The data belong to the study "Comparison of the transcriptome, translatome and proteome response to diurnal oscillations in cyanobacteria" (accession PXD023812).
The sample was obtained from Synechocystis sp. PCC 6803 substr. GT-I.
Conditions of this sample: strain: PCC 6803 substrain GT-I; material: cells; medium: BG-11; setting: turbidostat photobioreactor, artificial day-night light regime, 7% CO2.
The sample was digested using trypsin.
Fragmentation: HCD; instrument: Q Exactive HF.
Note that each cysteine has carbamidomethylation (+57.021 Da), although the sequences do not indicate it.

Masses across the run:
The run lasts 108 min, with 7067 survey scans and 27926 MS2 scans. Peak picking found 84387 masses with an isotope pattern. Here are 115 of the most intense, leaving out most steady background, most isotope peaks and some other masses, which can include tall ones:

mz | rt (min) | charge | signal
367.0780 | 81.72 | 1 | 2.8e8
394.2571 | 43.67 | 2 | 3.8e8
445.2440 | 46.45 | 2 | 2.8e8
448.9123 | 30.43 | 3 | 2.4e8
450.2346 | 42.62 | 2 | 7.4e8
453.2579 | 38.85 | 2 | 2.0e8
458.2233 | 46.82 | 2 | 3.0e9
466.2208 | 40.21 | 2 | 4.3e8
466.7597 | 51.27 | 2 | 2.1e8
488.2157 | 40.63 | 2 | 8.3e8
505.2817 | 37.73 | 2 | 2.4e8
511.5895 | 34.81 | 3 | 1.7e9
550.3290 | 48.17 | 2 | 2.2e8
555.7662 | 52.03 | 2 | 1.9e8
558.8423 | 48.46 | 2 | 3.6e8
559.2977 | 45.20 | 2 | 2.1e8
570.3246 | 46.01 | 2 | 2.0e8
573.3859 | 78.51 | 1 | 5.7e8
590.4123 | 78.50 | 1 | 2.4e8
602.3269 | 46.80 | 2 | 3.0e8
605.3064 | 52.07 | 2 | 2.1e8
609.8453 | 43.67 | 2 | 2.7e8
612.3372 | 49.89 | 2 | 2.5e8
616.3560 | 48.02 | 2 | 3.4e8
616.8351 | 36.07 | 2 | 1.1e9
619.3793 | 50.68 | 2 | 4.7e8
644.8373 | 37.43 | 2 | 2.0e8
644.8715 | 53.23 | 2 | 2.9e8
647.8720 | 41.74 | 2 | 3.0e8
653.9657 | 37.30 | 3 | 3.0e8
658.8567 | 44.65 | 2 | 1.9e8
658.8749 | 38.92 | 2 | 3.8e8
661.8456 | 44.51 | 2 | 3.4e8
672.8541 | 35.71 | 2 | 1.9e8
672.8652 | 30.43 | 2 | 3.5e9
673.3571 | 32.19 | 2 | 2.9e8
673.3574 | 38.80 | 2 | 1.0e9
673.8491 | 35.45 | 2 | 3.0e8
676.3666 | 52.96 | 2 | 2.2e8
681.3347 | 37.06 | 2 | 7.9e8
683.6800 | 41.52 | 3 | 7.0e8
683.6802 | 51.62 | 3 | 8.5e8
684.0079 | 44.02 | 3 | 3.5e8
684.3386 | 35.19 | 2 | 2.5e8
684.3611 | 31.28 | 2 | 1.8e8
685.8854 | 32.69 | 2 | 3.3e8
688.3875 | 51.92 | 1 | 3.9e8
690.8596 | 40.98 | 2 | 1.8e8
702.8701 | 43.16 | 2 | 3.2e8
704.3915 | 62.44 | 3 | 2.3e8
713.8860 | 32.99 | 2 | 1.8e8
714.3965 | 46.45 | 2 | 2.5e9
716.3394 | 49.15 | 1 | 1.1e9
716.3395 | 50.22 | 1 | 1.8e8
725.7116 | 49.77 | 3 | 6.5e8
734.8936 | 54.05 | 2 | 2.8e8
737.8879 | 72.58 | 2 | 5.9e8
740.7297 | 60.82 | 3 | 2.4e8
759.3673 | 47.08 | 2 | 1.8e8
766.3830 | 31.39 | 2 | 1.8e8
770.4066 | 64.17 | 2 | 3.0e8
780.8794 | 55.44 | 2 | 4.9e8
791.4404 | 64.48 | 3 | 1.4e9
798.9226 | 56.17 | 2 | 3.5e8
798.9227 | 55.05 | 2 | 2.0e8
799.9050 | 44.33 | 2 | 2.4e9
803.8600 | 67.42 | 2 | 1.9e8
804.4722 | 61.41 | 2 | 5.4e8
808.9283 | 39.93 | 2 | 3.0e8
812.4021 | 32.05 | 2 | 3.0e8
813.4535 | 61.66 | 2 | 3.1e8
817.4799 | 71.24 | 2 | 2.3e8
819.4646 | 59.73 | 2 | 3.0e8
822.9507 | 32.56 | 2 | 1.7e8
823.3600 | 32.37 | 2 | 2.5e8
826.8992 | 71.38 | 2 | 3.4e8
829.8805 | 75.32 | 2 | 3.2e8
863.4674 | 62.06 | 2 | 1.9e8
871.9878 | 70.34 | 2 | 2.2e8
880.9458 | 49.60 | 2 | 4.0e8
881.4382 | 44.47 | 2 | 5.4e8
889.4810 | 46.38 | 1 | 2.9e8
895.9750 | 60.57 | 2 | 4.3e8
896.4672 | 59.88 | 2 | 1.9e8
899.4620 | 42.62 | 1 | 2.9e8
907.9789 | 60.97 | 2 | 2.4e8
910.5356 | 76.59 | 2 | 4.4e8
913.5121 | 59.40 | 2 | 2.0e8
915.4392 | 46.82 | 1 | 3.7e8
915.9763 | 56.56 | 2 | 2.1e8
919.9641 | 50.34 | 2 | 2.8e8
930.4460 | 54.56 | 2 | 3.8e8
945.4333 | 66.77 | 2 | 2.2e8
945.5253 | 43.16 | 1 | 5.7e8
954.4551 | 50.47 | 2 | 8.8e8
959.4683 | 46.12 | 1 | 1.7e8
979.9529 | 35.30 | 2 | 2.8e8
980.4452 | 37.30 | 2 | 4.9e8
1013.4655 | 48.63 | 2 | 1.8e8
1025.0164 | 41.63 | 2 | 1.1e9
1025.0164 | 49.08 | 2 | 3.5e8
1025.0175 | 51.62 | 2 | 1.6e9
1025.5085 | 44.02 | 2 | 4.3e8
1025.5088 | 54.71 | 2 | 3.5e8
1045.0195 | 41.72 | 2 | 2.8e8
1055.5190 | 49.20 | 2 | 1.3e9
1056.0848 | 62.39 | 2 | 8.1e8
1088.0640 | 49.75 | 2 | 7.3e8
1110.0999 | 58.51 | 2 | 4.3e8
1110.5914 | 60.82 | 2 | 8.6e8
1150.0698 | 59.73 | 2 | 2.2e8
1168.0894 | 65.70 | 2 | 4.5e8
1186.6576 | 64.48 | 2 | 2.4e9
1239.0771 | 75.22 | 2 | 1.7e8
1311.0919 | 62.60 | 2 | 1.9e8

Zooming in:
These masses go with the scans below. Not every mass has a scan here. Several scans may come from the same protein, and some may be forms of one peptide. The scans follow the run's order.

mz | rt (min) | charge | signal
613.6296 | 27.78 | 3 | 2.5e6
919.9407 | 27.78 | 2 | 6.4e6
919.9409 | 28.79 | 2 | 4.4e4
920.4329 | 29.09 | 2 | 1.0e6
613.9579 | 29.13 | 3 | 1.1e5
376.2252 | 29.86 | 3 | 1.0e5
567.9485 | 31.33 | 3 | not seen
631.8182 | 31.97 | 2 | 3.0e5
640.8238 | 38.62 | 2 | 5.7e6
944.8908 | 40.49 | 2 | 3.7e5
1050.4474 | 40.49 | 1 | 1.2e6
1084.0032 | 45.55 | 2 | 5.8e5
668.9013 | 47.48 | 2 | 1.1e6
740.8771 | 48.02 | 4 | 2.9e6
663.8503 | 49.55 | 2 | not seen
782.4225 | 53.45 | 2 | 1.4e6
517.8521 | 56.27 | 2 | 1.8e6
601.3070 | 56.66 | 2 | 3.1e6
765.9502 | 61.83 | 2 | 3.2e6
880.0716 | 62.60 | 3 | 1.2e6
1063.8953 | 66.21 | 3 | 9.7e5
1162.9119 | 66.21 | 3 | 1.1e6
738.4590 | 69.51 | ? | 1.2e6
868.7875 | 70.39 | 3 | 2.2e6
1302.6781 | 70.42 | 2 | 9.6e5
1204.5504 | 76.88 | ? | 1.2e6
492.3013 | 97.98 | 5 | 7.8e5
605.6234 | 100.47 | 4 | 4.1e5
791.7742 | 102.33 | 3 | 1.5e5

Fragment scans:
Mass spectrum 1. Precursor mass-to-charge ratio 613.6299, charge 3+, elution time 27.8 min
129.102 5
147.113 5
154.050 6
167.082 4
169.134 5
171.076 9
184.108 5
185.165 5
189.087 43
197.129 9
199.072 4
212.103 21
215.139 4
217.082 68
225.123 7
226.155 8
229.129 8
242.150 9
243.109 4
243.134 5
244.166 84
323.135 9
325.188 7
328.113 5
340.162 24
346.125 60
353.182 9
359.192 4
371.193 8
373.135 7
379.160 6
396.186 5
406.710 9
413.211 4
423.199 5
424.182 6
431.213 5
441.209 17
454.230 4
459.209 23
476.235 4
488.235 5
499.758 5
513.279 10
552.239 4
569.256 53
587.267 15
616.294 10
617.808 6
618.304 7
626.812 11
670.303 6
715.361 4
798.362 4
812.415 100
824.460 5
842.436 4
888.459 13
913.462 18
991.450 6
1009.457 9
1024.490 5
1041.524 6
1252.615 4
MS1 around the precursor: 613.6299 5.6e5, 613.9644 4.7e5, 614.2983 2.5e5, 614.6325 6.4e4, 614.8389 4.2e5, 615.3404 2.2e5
Suggested sequence: SEELQPNQTPVQEDPK (high)
From: High light-inducible protein HliD (hliD, P72932)
Peak labels: 129.102 [y1-H2O] | 147.113 [y1] | 169.134 [int. PV-CO] | 184.108 [int. PN-CO] | 189.087 [a2] | 197.129 [int. PV] | 199.072 [b2-H2O] | 212.103 [int. PN] | 215.139 [int. EL-CO] | 217.082 [b2] | 225.123 [int. EL-H2O] | 226.155 [y2-H2O] | 242.150 [int. LQ] | 243.109 [int. NQ] | 243.134 [int. EL] | 244.166 [y2] | 325.188 [int. PVQ] | 328.113 [b3-H2O] | 340.162 [int. QPN] | 346.125 [b3] | 353.182 [int. ELQ-H2O] | 359.192 [y3] | 371.193 [int. ELQ] | 373.135 [int. QED] | 406.710 [y7++] | 431.213 [a4] | 441.209 [int. PNQT] | 454.230 [int. PVQE] | 459.209 [b4] | 488.235 [y4] | 569.256 [b5-H2O] | 587.267 [b5] | 616.294 [y5] | 617.808 [y11-H2O++] | 618.304 [y11-NH3++] | 626.812 [y11++] | 715.361 [y6] | 798.362 [b7] | 812.415 [y7] | 913.462 [y8] | 1009.457 [b9-H2O] | 1024.490 [y9-NH3] | 1041.524 [y9] | 1252.615 [y11]

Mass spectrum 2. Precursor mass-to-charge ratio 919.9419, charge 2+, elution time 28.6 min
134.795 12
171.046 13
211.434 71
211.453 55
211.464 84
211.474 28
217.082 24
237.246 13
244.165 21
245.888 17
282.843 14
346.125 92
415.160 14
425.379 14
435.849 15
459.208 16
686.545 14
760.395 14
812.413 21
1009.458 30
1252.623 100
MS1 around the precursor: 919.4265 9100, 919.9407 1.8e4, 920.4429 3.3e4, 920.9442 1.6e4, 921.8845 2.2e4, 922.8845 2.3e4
Same neutral mass as scan 1, in a different charge state. Recurring here: that scan's b2, b3, b4, y2, y7 and y11.
Suggested sequence: SEELQPNQTPVQEDPK (fairly high)
From: High light-inducible protein HliD (hliD, P72932)
Peak labels: 217.082 [b2] | 244.165 [y2] | 346.125 [b3] | 459.208 [b4] | 812.413 [y7] | 1009.458 [b9-H2O] | 1252.623 [y11]

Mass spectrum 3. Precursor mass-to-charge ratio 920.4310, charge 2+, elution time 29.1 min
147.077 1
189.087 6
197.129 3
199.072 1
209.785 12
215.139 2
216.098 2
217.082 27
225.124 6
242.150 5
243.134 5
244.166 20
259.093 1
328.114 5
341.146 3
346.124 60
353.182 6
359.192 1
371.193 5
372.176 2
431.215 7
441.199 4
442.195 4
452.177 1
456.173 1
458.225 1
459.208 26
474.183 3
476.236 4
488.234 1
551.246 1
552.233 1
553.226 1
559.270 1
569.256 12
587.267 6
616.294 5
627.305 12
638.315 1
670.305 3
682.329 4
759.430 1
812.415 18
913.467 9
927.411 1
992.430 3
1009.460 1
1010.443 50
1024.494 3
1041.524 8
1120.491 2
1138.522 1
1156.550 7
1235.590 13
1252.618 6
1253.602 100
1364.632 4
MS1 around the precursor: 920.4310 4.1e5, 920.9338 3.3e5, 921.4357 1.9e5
Relative to scan 2, this peptide measures about 0.98 Da heavier. Shared peaks include scan 2's b2, b3, b4, y2 and y7. Moved by the same mass: that scan's y11 to 1253.602.
Suggested sequence: SEELQPN(deam)QTPVQEDPK (high)
From: High light-inducible protein HliD (hliD, P72932)
Peak labels: 189.087 [a2] | 197.129 [int. PV] | 199.072 [b2-H2O] | 215.139 [int. EL-CO] | 217.082 [b2] | 225.124 [int. EL-H2O] | 242.150 [int. LQ] | 243.134 [int. EL] | 244.166 [y2] | 259.093 [int. EE] | 328.114 [b3-H2O] | 341.146 [int. QPN(deam)] | 346.124 [b3] | 353.182 [int. ELQ-H2O] | 359.192 [y3] | 371.193 [int. ELQ] | 372.176 [int. EEL] | 431.215 [a4] | 441.199 [b4-H2O] | 442.195 [int. PN(deam)QT] | 459.208 [b4] | 488.234 [y4] | 559.270 [a5] | 569.256 [b5-H2O] | 587.267 [b5] | 616.294 [y5] | 627.305 [y11++] | 638.315 [int. PN(deam)QTPV] | 682.329 [y12-H2O++] | 812.415 [y7] | 913.467 [y8] | 927.411 [b8] | 1010.443 [b9-H2O] | 1024.494 [y9-NH3] | 1041.524 [y9] | 1156.550 [y10] | 1235.590 [y11-H2O] | 1253.602 [y11] | 1364.632 [y12-NH3]

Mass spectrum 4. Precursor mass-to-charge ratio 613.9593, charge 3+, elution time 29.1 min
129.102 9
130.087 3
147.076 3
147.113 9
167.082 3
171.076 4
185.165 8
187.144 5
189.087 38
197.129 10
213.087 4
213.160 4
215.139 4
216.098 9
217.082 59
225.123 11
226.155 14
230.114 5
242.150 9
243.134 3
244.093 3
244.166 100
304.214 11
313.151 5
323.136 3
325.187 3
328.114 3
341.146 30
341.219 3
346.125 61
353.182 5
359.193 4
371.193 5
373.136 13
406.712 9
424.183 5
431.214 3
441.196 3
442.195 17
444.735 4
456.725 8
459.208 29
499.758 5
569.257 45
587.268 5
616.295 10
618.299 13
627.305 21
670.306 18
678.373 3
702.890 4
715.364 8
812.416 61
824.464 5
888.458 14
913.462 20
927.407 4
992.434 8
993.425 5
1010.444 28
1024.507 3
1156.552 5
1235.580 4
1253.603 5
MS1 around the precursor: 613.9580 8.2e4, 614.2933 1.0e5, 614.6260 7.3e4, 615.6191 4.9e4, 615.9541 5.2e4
The same neutral mass as scan 3, in a different charge state and at about the same time. Shared peaks include scan 3's y2, y3, y5, y7, y8, y10, y11 and y11++.
Suggested sequence: SEELQPN(deam)QTPVQEDPK (fairly high) / SEELQPNQ(deam)TPVQEDPK (very low)
From: High light-inducible protein HliD (hliD, P72932)
Peak labels for the first candidate: 129.102 [y1-H2O] | 130.087 [y1-NH3] | 147.113 [y1] | 189.087 [a2] | 197.129 [int. PV] | 213.087 [int. PN(deam)] | 215.139 [int. EL-CO] | 216.098 [int. N(deam)Q-CO] | 217.082 [b2] | 225.123 [int. EL-H2O] | 226.155 [y2-H2O] | 230.114 [int. QT] | 242.150 [int. LQ] | 243.134 [int. EL] | 244.093 [int. N(deam)Q] | 244.166 [y2] | 325.187 [int. PVQ] | 328.114 [b3-H2O] | 341.146 [int. QPN(deam)] | 346.125 [b3] | 353.182 [int. ELQ-H2O] | 359.193 [y3] | 371.193 [int. ELQ] | 373.136 [int. QED] | 406.712 [y7++] | 431.214 [a4] | 441.196 [b4-H2O] | 442.195 [int. PN(deam)QT] | 459.208 [b4] | 569.257 [b5-H2O] | 587.268 [b5] | 616.295 [y5] | 618.299 [y11-H2O++] | 627.305 [y11++] | 715.364 [y6] | 812.416 [y7] | 913.462 [y8] | 927.407 [b8] | 1010.444 [b9-H2O] | 1156.552 [y10] | 1253.603 [y11]

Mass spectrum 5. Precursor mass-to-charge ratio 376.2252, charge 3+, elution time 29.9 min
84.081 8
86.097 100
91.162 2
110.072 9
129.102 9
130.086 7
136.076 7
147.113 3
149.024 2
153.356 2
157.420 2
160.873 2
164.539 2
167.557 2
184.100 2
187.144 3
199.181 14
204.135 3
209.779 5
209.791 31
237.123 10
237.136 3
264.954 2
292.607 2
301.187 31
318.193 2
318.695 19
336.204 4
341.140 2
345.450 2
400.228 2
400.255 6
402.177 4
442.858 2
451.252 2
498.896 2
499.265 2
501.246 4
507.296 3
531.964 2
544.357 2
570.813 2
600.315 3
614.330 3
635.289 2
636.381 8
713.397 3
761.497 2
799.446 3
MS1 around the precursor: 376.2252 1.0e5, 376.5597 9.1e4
Suggested sequence: ILTYHVVPGK (high)
From: Protein sll1483 (sll1483, P74615)
Peak labels: 84.081 [immonium K-NH3] | 86.097 [immonium L/I] | 110.072 [immonium H] | 129.102 [y1-H2O] | 130.086 [y1-NH3] | 136.076 [immonium Y] | 147.113 [y1] | 199.181 [a2] | 204.135 [y2] | 237.136 [int. HV] | 301.187 [y3] | 318.695 [y6++] | 336.204 [int. HVV] | 400.228 [y7++] | 400.255 [y4] | 402.177 [int. TYH] | 499.265 [int. YHVV] | 501.246 [int. TYHV] | 507.296 [y9++] | 636.381 [y6] | 799.446 [y7]

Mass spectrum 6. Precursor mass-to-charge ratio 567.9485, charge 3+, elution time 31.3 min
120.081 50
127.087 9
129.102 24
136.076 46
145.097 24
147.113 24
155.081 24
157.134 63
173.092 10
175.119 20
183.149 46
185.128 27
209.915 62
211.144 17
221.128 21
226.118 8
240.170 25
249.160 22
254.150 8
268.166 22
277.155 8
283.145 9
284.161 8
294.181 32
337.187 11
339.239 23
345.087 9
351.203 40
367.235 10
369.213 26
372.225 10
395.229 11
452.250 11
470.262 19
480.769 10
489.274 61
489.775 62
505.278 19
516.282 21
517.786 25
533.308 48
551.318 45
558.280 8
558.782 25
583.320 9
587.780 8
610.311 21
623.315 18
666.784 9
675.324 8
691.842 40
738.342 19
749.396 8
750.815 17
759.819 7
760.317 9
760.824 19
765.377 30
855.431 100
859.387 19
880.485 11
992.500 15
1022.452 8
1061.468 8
Suggested sequence: ATFYNLHPETPQQR (high)
From: Sll0216 protein (sll0216, P72724)
Peak labels: 120.081 [immonium F] | 136.076 [immonium Y] | 145.097 [a2] | 155.081 [b2-H2O] | 173.092 [b2] | 175.119 [y1] | 587.780 [b10++] | 610.311 [y10++] | 691.842 [y11++] | 765.377 [y12++] | 855.431 [y7] | 992.500 [y8]

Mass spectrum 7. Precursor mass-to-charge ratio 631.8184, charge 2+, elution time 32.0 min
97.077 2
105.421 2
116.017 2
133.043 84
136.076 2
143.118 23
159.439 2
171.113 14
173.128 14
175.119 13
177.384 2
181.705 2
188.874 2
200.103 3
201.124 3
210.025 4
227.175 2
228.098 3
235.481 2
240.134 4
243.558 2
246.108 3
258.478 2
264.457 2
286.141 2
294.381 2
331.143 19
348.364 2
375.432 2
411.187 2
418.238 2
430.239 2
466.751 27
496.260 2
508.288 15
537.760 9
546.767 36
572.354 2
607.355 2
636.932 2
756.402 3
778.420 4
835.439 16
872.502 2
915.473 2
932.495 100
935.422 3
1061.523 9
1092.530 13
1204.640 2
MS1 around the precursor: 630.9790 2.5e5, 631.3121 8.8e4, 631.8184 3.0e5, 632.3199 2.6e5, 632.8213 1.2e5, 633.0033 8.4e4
Suggested sequence: AVCPGGNVGYLR (high)
From: Slr0630 protein (slr0630, Q55708)
Peak labels: 133.043 [immonium C(cam)] | 136.076 [immonium Y] | 143.118 [a2] | 171.113 [b2] | 175.119 [y1] | 331.143 [b3] | 466.751 [y9++] | 508.288 [y4] | 546.767 [y10++] | 607.355 [y5] | 778.420 [y7] | 835.439 [y8] | 915.473 [y9-NH3] | 932.495 [y9] | 1092.530 [y10]

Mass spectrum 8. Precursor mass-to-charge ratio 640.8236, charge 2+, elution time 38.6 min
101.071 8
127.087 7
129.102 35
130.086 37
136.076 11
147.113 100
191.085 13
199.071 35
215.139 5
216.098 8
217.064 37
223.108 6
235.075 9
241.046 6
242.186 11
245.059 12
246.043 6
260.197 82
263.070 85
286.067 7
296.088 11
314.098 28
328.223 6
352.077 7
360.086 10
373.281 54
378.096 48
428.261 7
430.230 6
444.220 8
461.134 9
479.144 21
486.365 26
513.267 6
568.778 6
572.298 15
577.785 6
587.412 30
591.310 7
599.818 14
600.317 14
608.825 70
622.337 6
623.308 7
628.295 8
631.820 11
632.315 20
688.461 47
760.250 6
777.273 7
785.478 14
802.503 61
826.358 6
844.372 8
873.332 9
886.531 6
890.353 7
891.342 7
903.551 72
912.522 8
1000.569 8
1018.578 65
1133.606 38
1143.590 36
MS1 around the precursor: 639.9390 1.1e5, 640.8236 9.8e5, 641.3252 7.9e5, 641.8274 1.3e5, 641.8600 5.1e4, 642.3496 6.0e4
Suggested sequence: M(ox)DDTNTTLLLK (high)
From: Slr1600 protein (slr1600, P72985)
Peak labels: 129.102 [y1-H2O] | 130.086 [y1-NH3] | 147.113 [y1] | 199.071 [b2-CH4SO] | 215.139 [int. TL] | 216.098 [int. TN] | 235.075 [a2] | 242.186 [y2-H2O] | 245.059 [b2-H2O] | 260.197 [y2] | 263.070 [b2] | 314.098 [b3-CH4SO] | 328.223 [int. TLL] | 360.086 [b3-H2O] | 373.281 [y3] | 378.096 [b3] | 430.230 [int. NTTL] | 461.134 [b4-H2O] | 479.144 [b4] | 486.365 [y4] | 587.412 [y5] | 608.825 [p-CH4SO++] | 631.820 [p-H2O++] | 632.315 [p-NH3++] | 688.461 [y6] | 777.273 [b7-H2O] | 785.478 [y7-NH3] | 802.503 [y7] | 844.372 [b8-CH4SO] | 886.531 [y8-NH3] | 890.353 [b8-H2O] | 891.342 [b8-NH3] | 903.551 [y8] | 1000.569 [y9-H2O] | 1018.578 [y9] | 1133.606 [y10]

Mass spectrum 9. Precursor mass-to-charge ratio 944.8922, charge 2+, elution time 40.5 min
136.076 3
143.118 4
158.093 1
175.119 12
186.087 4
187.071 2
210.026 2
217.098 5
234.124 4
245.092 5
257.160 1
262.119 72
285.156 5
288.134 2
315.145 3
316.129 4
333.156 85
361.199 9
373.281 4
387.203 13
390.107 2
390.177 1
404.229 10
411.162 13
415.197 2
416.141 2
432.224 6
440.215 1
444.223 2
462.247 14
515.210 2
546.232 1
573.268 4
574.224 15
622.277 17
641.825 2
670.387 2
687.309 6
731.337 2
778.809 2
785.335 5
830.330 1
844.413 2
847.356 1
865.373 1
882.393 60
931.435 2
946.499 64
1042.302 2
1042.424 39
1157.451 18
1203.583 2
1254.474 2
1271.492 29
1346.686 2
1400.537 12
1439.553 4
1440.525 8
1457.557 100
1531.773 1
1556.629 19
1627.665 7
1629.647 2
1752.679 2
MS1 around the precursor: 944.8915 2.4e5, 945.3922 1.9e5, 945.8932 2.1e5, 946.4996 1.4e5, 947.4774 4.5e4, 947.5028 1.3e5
Suggested sequence: FNAVGENDCPYCTWR (high)
From: Sll0394 protein (sll0394, Q55735)
Peak labels: 136.076 [immonium Y] | 158.093 [y1-NH3] | 175.119 [y1] | 186.087 [int. NA] | 187.071 [int. GE] | 234.124 [a2] | 245.092 [b2-NH3] | 262.119 [b2] | 285.156 [int. NAV] | 288.134 [int. TW] | 315.145 [b3-H2O] | 316.129 [b3-NH3] | 333.156 [b3] | 361.199 [y2] | 390.107 [int. NDC] | 404.229 [a4] | 415.197 [b4-NH3] | 416.141 [int. GEND] | 432.224 [b4] | 462.247 [y3] | 622.277 [y4] | 785.335 [y5] | 830.330 [b8-NH3] | 847.356 [b8] | 865.373 [y6-NH3] | 882.393 [y6] | 1042.424 [y7] | 1157.451 [y8] | 1254.474 [y9-NH3] | 1271.492 [y9] | 1400.537 [y10] | 1439.553 [y11-H2O] | 1440.525 [y11-NH3] | 1457.557 [y11] | 1556.629 [y12] | 1627.665 [y13]

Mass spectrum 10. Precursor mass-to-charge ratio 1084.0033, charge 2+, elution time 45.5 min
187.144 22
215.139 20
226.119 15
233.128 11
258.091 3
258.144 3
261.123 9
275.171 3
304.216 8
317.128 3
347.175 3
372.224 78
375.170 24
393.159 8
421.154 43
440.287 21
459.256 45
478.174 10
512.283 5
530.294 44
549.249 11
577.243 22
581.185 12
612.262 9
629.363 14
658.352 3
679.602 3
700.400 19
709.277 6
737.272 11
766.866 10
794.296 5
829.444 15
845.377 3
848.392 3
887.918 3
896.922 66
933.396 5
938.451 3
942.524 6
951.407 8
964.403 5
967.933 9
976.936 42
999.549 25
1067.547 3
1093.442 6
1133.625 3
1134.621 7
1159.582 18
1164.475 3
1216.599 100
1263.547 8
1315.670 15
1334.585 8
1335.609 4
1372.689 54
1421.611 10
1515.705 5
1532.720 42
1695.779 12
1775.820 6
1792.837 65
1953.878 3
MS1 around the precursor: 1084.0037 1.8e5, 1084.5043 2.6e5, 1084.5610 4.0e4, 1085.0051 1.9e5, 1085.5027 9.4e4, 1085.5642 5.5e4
Suggested sequence: TLCPYCGVGCGLEAVASPQK (high)
From: Nitrate reductase (narB, P73448)
Peak labels: 187.144 [a2] | 215.139 [b2] | 226.119 [int. PQ] | 233.128 [int. PY-CO] | 258.091 [int. CP] | 258.144 [y2-NH3] | 261.123 [int. PY] | 275.171 [y2] | 317.128 [int. CGV] | 347.175 [a3] | 372.224 [y3] | 375.170 [b3] | 421.154 [int. CPY] | 459.256 [y4] | 478.174 [int. PYCG] | 512.283 [y5-H2O] | 530.294 [y5] | 577.243 [int. PYCGV] | 581.185 [int. CPYC] | 629.363 [y6] | 700.400 [y7] | 766.866 [y15++] | 829.444 [y8] | 848.392 [y16++] | 887.918 [y17-H2O++] | 896.922 [y17++] | 933.396 [b8-H2O] | 942.524 [y9] | 951.407 [b8] | 967.933 [y18-H2O++] | 976.936 [y18++] | 999.549 [y10] | 1159.582 [y11] | 1216.599 [y12] | 1315.670 [y13] | 1372.689 [y14] | 1515.705 [y15-NH3] | 1532.720 [y15] | 1695.779 [y16] | 1775.820 [y17-NH3] | 1792.837 [y17]

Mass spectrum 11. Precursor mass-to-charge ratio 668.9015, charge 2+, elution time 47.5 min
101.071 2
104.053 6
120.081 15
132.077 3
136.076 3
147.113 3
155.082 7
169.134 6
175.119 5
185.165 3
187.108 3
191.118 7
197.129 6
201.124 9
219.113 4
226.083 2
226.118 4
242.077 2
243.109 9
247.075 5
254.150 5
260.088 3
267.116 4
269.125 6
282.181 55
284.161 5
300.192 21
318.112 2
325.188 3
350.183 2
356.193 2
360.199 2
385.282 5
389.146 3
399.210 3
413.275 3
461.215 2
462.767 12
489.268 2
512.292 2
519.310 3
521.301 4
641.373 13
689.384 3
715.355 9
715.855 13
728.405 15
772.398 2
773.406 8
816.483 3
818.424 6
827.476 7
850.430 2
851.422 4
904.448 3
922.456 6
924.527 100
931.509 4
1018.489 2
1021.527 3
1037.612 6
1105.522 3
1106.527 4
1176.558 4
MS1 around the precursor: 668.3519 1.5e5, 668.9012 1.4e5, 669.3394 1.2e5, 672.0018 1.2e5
Suggested sequence: LSVLPVSPAIANR (high)
From: Tymocyte protein cThy28kD (slr1468, P74153)
Peak labels: 169.134 [int. PV-CO] | 175.119 [y1] | 187.108 [int. SV] | 197.129 [int. PV] | 201.124 [b2] | 282.181 [b3-H2O] | 284.161 [int. PVS] | 300.192 [b3] | 356.193 [y7-NH3++] | 360.199 [y3] | 385.282 [a4] | 413.275 [b4] | 462.767 [y9++] | 519.310 [y10++] | 641.373 [y6] | 728.405 [y7] | 827.476 [y8] | 924.527 [y9] | 1037.612 [y10]

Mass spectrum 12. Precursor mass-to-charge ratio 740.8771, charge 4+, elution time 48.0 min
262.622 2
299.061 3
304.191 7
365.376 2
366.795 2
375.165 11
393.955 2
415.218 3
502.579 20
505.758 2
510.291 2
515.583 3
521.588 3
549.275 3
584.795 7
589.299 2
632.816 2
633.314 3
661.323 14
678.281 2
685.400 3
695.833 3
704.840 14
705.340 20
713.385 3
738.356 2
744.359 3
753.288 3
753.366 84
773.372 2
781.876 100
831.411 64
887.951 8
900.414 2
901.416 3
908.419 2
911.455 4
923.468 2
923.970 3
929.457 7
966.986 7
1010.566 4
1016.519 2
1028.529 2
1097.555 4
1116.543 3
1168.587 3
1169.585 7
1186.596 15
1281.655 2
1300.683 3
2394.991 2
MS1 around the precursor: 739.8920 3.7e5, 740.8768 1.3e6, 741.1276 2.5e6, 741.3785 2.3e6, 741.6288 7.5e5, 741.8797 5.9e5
Suggested sequence: no reliable match

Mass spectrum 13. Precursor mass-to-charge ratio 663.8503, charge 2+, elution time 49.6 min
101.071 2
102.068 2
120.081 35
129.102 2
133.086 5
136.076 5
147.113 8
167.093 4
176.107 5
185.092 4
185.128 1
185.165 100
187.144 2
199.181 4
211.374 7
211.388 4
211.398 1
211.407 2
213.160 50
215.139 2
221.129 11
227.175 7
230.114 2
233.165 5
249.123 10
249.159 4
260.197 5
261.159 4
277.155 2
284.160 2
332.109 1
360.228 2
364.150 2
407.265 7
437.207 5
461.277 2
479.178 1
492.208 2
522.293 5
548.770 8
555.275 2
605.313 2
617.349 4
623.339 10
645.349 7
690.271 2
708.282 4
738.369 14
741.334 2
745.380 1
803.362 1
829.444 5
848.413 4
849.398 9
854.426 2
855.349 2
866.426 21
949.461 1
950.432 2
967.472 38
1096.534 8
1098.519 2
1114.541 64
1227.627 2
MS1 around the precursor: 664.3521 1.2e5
Suggested sequence: VIFTQDTDFLK (high)
From: Slr0771 protein (slr0771, Q55606)
Peak labels: 101.071 [immonium Q] | 120.081 [immonium F] | 129.102 [y1-H2O] | 147.113 [y1] | 185.165 [a2] | 213.160 [b2] | 221.129 [int. FT-CO] | 230.114 [int. TQ] | 233.165 [int. IF-CO] | 249.123 [int. FT] | 260.197 [y2] | 261.159 [int. IF] | 332.109 [int. DTD] | 360.228 [b3] | 364.150 [int. TDF] | 407.265 [y3] | 461.277 [b4] | 479.178 [int. DTDF] | 492.208 [int. FTQD] | 522.293 [y4] | 548.770 [y9-H2O++] | 605.313 [y10-H2O++] | 623.339 [y5] | 738.369 [y6] | 848.413 [y7-H2O] | 849.398 [y7-NH3] | 866.426 [y7] | 949.461 [y8-H2O] | 967.472 [y8] | 1096.534 [y9-H2O] | 1114.541 [y9] | 1227.627 [y10]

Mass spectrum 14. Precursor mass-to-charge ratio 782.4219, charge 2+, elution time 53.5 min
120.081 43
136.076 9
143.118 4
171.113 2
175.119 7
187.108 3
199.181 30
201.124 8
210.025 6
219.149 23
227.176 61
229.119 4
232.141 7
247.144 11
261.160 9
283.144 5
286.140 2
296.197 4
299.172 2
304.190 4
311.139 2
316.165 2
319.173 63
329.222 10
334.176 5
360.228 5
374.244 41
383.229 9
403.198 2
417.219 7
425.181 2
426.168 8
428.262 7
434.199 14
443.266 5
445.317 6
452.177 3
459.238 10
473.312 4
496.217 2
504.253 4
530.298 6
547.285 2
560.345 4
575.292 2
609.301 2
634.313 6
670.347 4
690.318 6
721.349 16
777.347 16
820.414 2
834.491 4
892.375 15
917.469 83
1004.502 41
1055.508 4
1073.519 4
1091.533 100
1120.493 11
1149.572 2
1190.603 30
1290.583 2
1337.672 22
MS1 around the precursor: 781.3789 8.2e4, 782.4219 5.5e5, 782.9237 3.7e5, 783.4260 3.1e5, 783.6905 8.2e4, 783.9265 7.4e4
Suggested sequence: LLFVSSPVSSLN(deam)SGR (high)
From: Slr1166 protein (slr1166, P74242)
Peak labels: 120.081 [immonium F] | 175.119 [y1] | 187.108 [int. VS] | 199.181 [a2] | 201.124 [int. SL] | 219.149 [int. FV-CO] | 227.176 [b2] | 229.119 [int. LN(deam)] | 232.141 [y2] | 247.144 [int. FV] | 261.160 [int. LF] | 316.165 [int. FVS-H2O] | 319.173 [y3] | 334.176 [int. FVS] | 360.228 [int. LFV] | 374.244 [b3] | 434.199 [y4] | 445.317 [a4] | 459.238 [y9++] | 473.312 [b4] | 547.285 [y5] | 560.345 [b5] | 634.313 [y6] | 721.349 [y7] | 820.414 [y8] | 917.469 [y9] | 1004.502 [y10] | 1073.519 [y11-H2O] | 1091.533 [y11] | 1190.603 [y12] | 1337.672 [y13]

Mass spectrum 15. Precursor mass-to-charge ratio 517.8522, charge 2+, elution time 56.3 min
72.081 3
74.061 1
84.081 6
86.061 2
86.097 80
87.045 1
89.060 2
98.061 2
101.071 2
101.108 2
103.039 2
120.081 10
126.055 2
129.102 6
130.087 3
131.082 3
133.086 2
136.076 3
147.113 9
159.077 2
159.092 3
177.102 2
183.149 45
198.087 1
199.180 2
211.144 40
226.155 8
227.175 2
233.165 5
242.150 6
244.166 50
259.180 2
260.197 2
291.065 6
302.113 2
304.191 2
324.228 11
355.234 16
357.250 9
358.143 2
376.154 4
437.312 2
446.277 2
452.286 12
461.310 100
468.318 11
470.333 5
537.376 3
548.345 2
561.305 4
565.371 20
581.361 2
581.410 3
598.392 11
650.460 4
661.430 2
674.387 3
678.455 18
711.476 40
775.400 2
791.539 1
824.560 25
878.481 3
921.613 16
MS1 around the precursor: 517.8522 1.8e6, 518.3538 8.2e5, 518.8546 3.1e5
Suggested sequence: IPLLQILPK (high)
From: DNA topoisomerase 4 subunit A (parC, P73077)
Peak labels: 84.081 [immonium K-NH3] | 86.097 [immonium L/I] | 101.071 [immonium Q] | 101.108 [immonium K] | 129.102 [y1-H2O] | 130.087 [y1-NH3] | 147.113 [y1] | 183.149 [a2] | 199.180 [int. LL-CO] | 211.144 [b2] | 226.155 [y2-H2O] | 227.175 [int. LL] | 242.150 [int. LQ] | 244.166 [y2] | 324.228 [b3] | 355.234 [int. LLQ] | 357.250 [y3] | 437.312 [b4] | 452.286 [int. PLLQ] | 461.310 [y8++] | 468.318 [int. LLQI] | 470.333 [y4] | 537.376 [a5] | 548.345 [b5-NH3] | 565.371 [b5] | 581.361 [y5-NH3] | 598.392 [y5] | 650.460 [a6] | 661.430 [b6-NH3] | 678.455 [b6] | 711.476 [y6] | 791.539 [b7] | 824.560 [y7] | 921.613 [y8]

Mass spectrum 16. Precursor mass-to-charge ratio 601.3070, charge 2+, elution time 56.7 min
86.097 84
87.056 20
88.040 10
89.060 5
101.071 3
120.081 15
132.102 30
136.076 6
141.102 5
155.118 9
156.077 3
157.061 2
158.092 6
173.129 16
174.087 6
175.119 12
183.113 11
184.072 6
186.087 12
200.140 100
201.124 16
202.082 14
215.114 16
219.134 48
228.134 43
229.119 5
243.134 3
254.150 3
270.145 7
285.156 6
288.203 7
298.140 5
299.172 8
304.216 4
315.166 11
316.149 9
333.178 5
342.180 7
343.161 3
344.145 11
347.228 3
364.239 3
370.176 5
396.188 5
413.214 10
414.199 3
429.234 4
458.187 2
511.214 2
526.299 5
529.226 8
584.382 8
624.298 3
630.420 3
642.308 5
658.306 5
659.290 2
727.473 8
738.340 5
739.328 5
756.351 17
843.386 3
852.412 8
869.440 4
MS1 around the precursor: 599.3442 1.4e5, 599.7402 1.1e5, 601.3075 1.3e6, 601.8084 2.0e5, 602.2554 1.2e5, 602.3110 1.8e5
Suggested sequence: NIGQLDDLNSL (high)
From: Malonyl CoA-acyl carrier protein transacylase (fabD, P73242)
Peak labels: 86.097 [immonium L/I] | 87.056 [a1] | 88.040 [immonium D] | 101.071 [immonium Q] | 132.102 [y1] | 158.092 [int. GQ-CO] | 174.087 [int. NS-CO] | 184.072 [int. NS-H2O] | 186.087 [int. GQ] | 200.140 [a2] | 201.124 [y2-H2O] | 202.082 [int. NS] | 219.134 [y2] | 228.134 [b2] | 229.119 [int. LD] | 285.156 [b3] | 299.172 [int. IGQ] | 315.166 [y3-H2O] | 316.149 [y3-NH3] | 333.178 [y3] | 343.161 [int. DLN] | 344.145 [int. LDD] | 396.188 [b4-NH3] | 413.214 [b4] | 414.199 [int. GQLD] | 429.234 [y4-NH3] | 458.187 [int. DDLN] | 526.299 [b5] | 624.298 [b6-NH3] | 658.306 [y6-H2O] | 659.290 [y6-NH3] | 738.340 [b7-H2O] | 739.328 [b7-NH3] | 756.351 [b7] | 852.412 [b8-NH3] | 869.440 [b8]

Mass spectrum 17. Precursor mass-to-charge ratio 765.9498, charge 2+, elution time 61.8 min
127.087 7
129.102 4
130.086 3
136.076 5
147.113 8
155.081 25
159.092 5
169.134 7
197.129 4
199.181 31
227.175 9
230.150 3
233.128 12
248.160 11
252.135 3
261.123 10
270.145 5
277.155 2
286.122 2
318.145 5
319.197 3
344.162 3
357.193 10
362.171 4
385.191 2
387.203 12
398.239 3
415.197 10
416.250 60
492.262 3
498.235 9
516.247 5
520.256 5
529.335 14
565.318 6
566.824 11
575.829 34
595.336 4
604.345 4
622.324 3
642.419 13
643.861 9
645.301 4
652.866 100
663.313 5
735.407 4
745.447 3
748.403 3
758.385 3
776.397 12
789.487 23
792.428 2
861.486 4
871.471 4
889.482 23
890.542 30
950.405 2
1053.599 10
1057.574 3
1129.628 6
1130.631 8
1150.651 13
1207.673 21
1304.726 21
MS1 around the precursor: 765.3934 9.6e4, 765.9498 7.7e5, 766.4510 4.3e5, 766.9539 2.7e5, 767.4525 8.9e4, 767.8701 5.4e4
Suggested sequence: LIPGPYTFLLPATK (high)
From: Sll0216 protein (sll0216, P72724)
Peak labels: 127.087 [int. PG-CO] | 129.102 [y1-H2O] | 130.086 [y1-NH3] | 136.076 [immonium Y] | 147.113 [y1] | 155.081 [int. PG] | 199.181 [a2] | 227.175 [b2] | 230.150 [y2-H2O] | 233.128 [int. PY-CO] | 248.160 [y2] | 252.135 [int. PGP] | 261.123 [int. PY] | 270.145 [int. PAT] | 318.145 [int. GPY] | 319.197 [y3] | 344.162 [int. PYT-H2O] | 362.171 [int. PYT] | 398.239 [y4-H2O] | 415.197 [int. PGPY] | 416.250 [y4] | 516.247 [int. PGPYT] | 529.335 [y5] | 566.824 [y10-H2O++] | 575.829 [y10++] | 595.336 [y11-H2O++] | 604.345 [y11++] | 622.324 [int. PYTFL] | 642.419 [y6] | 643.861 [y12-H2O++] | 652.866 [y12++] | 663.313 [int. PGPYTF] | 735.407 [int. PYTFLL] | 789.487 [y7] | 861.486 [a8] | 871.471 [b8-H2O] | 889.482 [b8] | 890.542 [y8] | 1053.599 [y9] | 1150.651 [y10] | 1207.673 [y11] | 1304.726 [y12]

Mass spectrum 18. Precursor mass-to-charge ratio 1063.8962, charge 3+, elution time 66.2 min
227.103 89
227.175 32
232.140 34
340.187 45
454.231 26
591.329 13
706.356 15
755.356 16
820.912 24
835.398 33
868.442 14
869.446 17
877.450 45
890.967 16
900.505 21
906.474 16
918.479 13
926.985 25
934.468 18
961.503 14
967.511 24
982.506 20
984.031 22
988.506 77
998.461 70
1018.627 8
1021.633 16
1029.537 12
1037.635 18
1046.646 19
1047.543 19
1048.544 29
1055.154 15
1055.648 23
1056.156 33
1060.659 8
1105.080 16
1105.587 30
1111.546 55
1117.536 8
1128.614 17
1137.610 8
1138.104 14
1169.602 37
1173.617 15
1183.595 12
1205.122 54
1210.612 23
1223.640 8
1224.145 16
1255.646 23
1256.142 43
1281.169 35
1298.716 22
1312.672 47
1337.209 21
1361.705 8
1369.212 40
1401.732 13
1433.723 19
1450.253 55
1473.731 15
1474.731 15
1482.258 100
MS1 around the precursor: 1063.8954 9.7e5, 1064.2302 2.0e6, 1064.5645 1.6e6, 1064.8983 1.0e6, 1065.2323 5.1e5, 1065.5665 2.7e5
Suggested sequence: ILPELNTAEISLDRETALVLYEDM(ox)VLGR (high)
From: Pyruvate dehydrogenase E1 component subunit alpha (pdhA, P74490)
Peak labels: 227.175 [b2] | 232.140 [y2] | 340.187 [int. LPE] | 454.231 [int. PELN] | 591.329 [y5] | 706.356 [y6] | 835.398 [y7] | 890.967 [y15++] | 934.468 [y8-CH4SO] | 988.506 [y26+++] | 998.461 [y8] | 1047.543 [y9-CH4SO] | 1048.544 [y18++] | 1105.080 [y19++] | 1105.587 [y19++ 13C] | 1111.546 [y9] | 1137.610 [y20-CH4SO++] | 1138.104 [y20-CH4SO++ 13C] | 1169.602 [y20++] | 1205.122 [y21++] | 1210.612 [y10] | 1223.640 [y22-CH4SO++] | 1224.145 [y22-CH4SO++ 13C] | 1255.646 [y22++] | 1256.142 [y22++ 13C] | 1312.672 [y23++] | 1337.209 [y24-CH4SO++] | 1369.212 [y24++] | 1401.732 [y25-CH4SO++] | 1433.723 [y25++] | 1450.253 [y26-CH4SO++] | 1473.731 [y26-NH3++] | 1482.258 [y26++]

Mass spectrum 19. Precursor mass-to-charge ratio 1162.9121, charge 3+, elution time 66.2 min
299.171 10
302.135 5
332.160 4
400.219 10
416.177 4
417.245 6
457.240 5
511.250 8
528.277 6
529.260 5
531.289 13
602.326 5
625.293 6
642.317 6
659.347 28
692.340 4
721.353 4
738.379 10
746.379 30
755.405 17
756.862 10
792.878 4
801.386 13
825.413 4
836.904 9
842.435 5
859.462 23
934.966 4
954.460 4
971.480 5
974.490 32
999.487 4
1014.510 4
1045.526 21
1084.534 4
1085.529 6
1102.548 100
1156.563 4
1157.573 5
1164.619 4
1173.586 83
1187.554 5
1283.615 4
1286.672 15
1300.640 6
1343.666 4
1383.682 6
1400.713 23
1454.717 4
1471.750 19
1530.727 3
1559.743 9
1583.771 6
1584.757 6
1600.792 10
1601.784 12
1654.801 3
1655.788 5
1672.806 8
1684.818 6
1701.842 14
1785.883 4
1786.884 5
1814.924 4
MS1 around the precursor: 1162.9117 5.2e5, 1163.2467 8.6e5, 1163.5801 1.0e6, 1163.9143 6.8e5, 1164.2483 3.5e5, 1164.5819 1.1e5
Suggested sequence: ANLTGANLSETDLTEAALTEANLAGADLSGANLER (high)
From: Uncharacterized protein slr0516 (slr0516, Q55837)
Peak labels: 299.171 [b3] | 302.135 [int. TEA] | 400.219 [b4] | 416.177 [int. TEAN] | 417.245 [y3] | 457.240 [b5] | 511.250 [b6-NH3] | 528.277 [b6] | 531.289 [y4] | 602.326 [y5] | 625.293 [b7-NH3] | 642.317 [b7] | 659.347 [y6] | 692.340 [y14-NH3++] | 738.379 [b8-NH3] | 746.379 [y7] | 755.405 [b8] | 825.413 [b9-NH3] | 842.435 [b9] | 859.462 [y8] | 934.966 [y19-NH3++] | 954.460 [b10-NH3] | 971.480 [b10] | 974.490 [y9] | 1045.526 [y10] | 1084.534 [y11-H2O] | 1085.529 [y11-NH3] | 1102.548 [y11] | 1156.563 [y12-NH3] | 1173.586 [y12] | 1187.554 [b12] | 1283.615 [b13-NH3] | 1286.672 [y13] | 1300.640 [b13] | 1383.682 [b14-H2O] | 1400.713 [y14] | 1454.717 [y15-NH3] | 1471.750 [y15] | 1530.727 [b15] | 1600.792 [y16] | 1601.784 [y16 13C] | 1654.801 [b17-H2O] | 1655.788 [b17-NH3] | 1672.806 [b17] | 1684.818 [y17-NH3] | 1701.842 [y17] | 1785.883 [b18] | 1786.884 [b18 13C] | 1814.924 [y18]

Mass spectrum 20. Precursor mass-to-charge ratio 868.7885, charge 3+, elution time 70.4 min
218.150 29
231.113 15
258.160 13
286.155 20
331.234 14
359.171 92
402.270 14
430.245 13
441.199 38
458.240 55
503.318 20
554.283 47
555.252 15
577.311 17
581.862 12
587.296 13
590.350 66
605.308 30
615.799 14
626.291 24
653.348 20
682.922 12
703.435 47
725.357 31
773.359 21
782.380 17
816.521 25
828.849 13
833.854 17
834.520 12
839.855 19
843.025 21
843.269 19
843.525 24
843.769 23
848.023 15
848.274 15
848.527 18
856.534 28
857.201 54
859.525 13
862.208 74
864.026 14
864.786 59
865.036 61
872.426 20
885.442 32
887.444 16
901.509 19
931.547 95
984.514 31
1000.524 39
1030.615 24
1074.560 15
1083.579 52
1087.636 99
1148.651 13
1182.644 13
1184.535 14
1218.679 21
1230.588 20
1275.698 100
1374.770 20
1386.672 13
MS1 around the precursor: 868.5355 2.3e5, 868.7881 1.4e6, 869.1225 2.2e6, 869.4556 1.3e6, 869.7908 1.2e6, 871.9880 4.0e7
Suggested sequence: TAWVFPGQGSQAVGMGVDLLSTAIAK (high)
From: Malonyl CoA-acyl carrier protein transacylase (fabD, P73242)
Peak labels: 218.150 [y2] | 258.160 [int. WV-CO] | 286.155 [int. WV] | 331.234 [y3] | 359.171 [b3] | 402.270 [y4] | 430.245 [a4] | 458.240 [b4] | 503.318 [y5] | 555.252 [int. PGQGSQ] | 577.311 [a5] | 587.296 [b5-H2O] | 590.350 [y6] | 605.308 [b5] | 703.435 [y7] | 816.521 [y8] | 887.444 [b8] | 931.547 [y9] | 1000.524 [y21++] | 1030.615 [y10] | 1087.636 [y11] | 1218.679 [y12] | 1230.588 [b12] | 1275.698 [y13] | 1374.770 [y14] | 1386.672 [b14]

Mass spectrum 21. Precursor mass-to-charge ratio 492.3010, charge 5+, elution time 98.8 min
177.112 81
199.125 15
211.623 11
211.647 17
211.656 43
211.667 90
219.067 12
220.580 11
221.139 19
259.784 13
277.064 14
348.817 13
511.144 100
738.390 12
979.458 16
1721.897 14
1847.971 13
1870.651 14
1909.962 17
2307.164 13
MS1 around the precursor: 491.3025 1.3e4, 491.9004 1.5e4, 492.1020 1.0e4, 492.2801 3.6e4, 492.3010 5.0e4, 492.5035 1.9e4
Suggested sequence: unassigned

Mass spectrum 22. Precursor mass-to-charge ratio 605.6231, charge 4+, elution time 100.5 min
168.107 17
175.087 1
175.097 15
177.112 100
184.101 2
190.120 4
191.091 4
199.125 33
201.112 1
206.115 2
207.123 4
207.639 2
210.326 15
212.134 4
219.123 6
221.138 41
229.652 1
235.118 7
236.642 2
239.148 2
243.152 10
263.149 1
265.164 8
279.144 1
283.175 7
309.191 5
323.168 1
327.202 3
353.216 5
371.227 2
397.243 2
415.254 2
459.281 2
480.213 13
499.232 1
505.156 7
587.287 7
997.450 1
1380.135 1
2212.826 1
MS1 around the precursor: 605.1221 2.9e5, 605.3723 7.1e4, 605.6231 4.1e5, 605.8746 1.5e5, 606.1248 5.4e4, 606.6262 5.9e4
Suggested sequence: unknown

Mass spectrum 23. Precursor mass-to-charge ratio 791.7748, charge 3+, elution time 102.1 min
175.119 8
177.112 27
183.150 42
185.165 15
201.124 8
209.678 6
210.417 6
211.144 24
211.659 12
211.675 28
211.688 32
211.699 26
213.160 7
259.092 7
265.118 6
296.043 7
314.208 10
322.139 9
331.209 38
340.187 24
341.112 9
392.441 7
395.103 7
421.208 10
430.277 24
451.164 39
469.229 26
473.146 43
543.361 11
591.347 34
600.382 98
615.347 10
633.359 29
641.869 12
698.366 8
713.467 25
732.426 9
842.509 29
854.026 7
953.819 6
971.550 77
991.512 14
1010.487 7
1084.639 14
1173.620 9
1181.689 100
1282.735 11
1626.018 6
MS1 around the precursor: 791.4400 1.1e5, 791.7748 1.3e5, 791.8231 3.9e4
Suggested sequence: unassigned
Seems to contain ions of: LVTYGVVSGDVTPIEEIGLVGVR, charge 3, m/z 791.44; its peaks: 175.119 [y1] | 213.160 [b2] | 314.208 [b3] | 331.209 [y3] | 430.277 [y4] | 543.361 [y5] | 600.382 [y6] | 633.359 [b6] | 713.467 [y7] | 732.426 [b7] | 842.509 [y8] | 971.550 [y9] | 991.512 [b10] | 1084.639 [y10] | 1181.689 [y11] | 1282.735 [y12]

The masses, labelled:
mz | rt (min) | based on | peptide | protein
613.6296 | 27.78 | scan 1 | SEELQPNQTPVQEDPK | hliD
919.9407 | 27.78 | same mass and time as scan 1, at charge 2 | SEELQPNQTPVQEDPK | hliD
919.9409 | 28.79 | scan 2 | SEELQPNQTPVQEDPK | hliD
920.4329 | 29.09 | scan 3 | SEELQPN(deam)QTPVQEDPK | hliD
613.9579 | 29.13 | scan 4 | SEELQPN(deam)QTPVQEDPK (site uncertain) | hliD
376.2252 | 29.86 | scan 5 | ILTYHVVPGK | sll1483
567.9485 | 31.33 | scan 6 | ATFYNLHPETPQQR | Sll0216 protein (P72724)
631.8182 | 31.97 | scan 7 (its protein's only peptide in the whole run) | AVCPGGNVGYLR | Slr0630 protein (Q55708) (rests on one peptide)
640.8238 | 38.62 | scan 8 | M(ox)DDTNTTLLLK | Slr1600 protein (P72985)
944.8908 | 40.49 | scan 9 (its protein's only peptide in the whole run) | FNAVGENDCPYCTWR | Sll0394 protein (Q55735) (rests on one peptide)
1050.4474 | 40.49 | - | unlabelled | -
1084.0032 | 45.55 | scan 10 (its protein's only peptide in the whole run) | TLCPYCGVGCGLEAVASPQK | narB (rests on one peptide)
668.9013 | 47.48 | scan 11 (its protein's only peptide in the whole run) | LSVLPVSPAIANR | Tymocyte protein cThy28kD (P74153) (rests on one peptide)
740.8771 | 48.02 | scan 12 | unlabelled | -
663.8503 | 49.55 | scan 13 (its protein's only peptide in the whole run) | VIFTQDTDFLK | Slr0771 protein (Q55606) (rests on one peptide)
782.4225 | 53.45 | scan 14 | LLFVSSPVSSLN(deam)SGR | Slr1166 protein (P74242)
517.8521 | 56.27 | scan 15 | IPLLQILPK | parC
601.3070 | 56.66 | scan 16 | NIGQLDDLNSL | fabD
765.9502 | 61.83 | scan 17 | LIPGPYTFLLPATK | Sll0216 protein (P72724)
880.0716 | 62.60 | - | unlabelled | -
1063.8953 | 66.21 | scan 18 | ILPELNTAEISLDRETALVLYEDM(ox)VLGR | pdhA
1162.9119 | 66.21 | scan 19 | ANLTGANLSETDLTEAALTEANLAGADLSGANLER | slr0516
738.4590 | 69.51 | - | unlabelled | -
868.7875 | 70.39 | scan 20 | TAWVFPGQGSQAVGMGVDLLSTAIAK | fabD
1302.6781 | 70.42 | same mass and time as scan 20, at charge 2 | TAWVFPGQGSQAVGMGVDLLSTAIAK | fabD
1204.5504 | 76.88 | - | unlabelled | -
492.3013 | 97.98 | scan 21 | unlabelled | -
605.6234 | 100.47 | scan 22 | unlabelled | -
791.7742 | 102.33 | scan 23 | unlabelled | -

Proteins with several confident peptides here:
- Scans 6 and 17: 2 peptides of Sll0216 protein (sll0216, P72724). These scans cover residues 2-15 and 92-105 of its 210 residues.
- Scans 16 and 20: 2 peptides of Malonyl CoA-acyl carrier protein transacylase (fabD, P73242). These scans cover residues 3-28 and 283-293 of its 293 residues.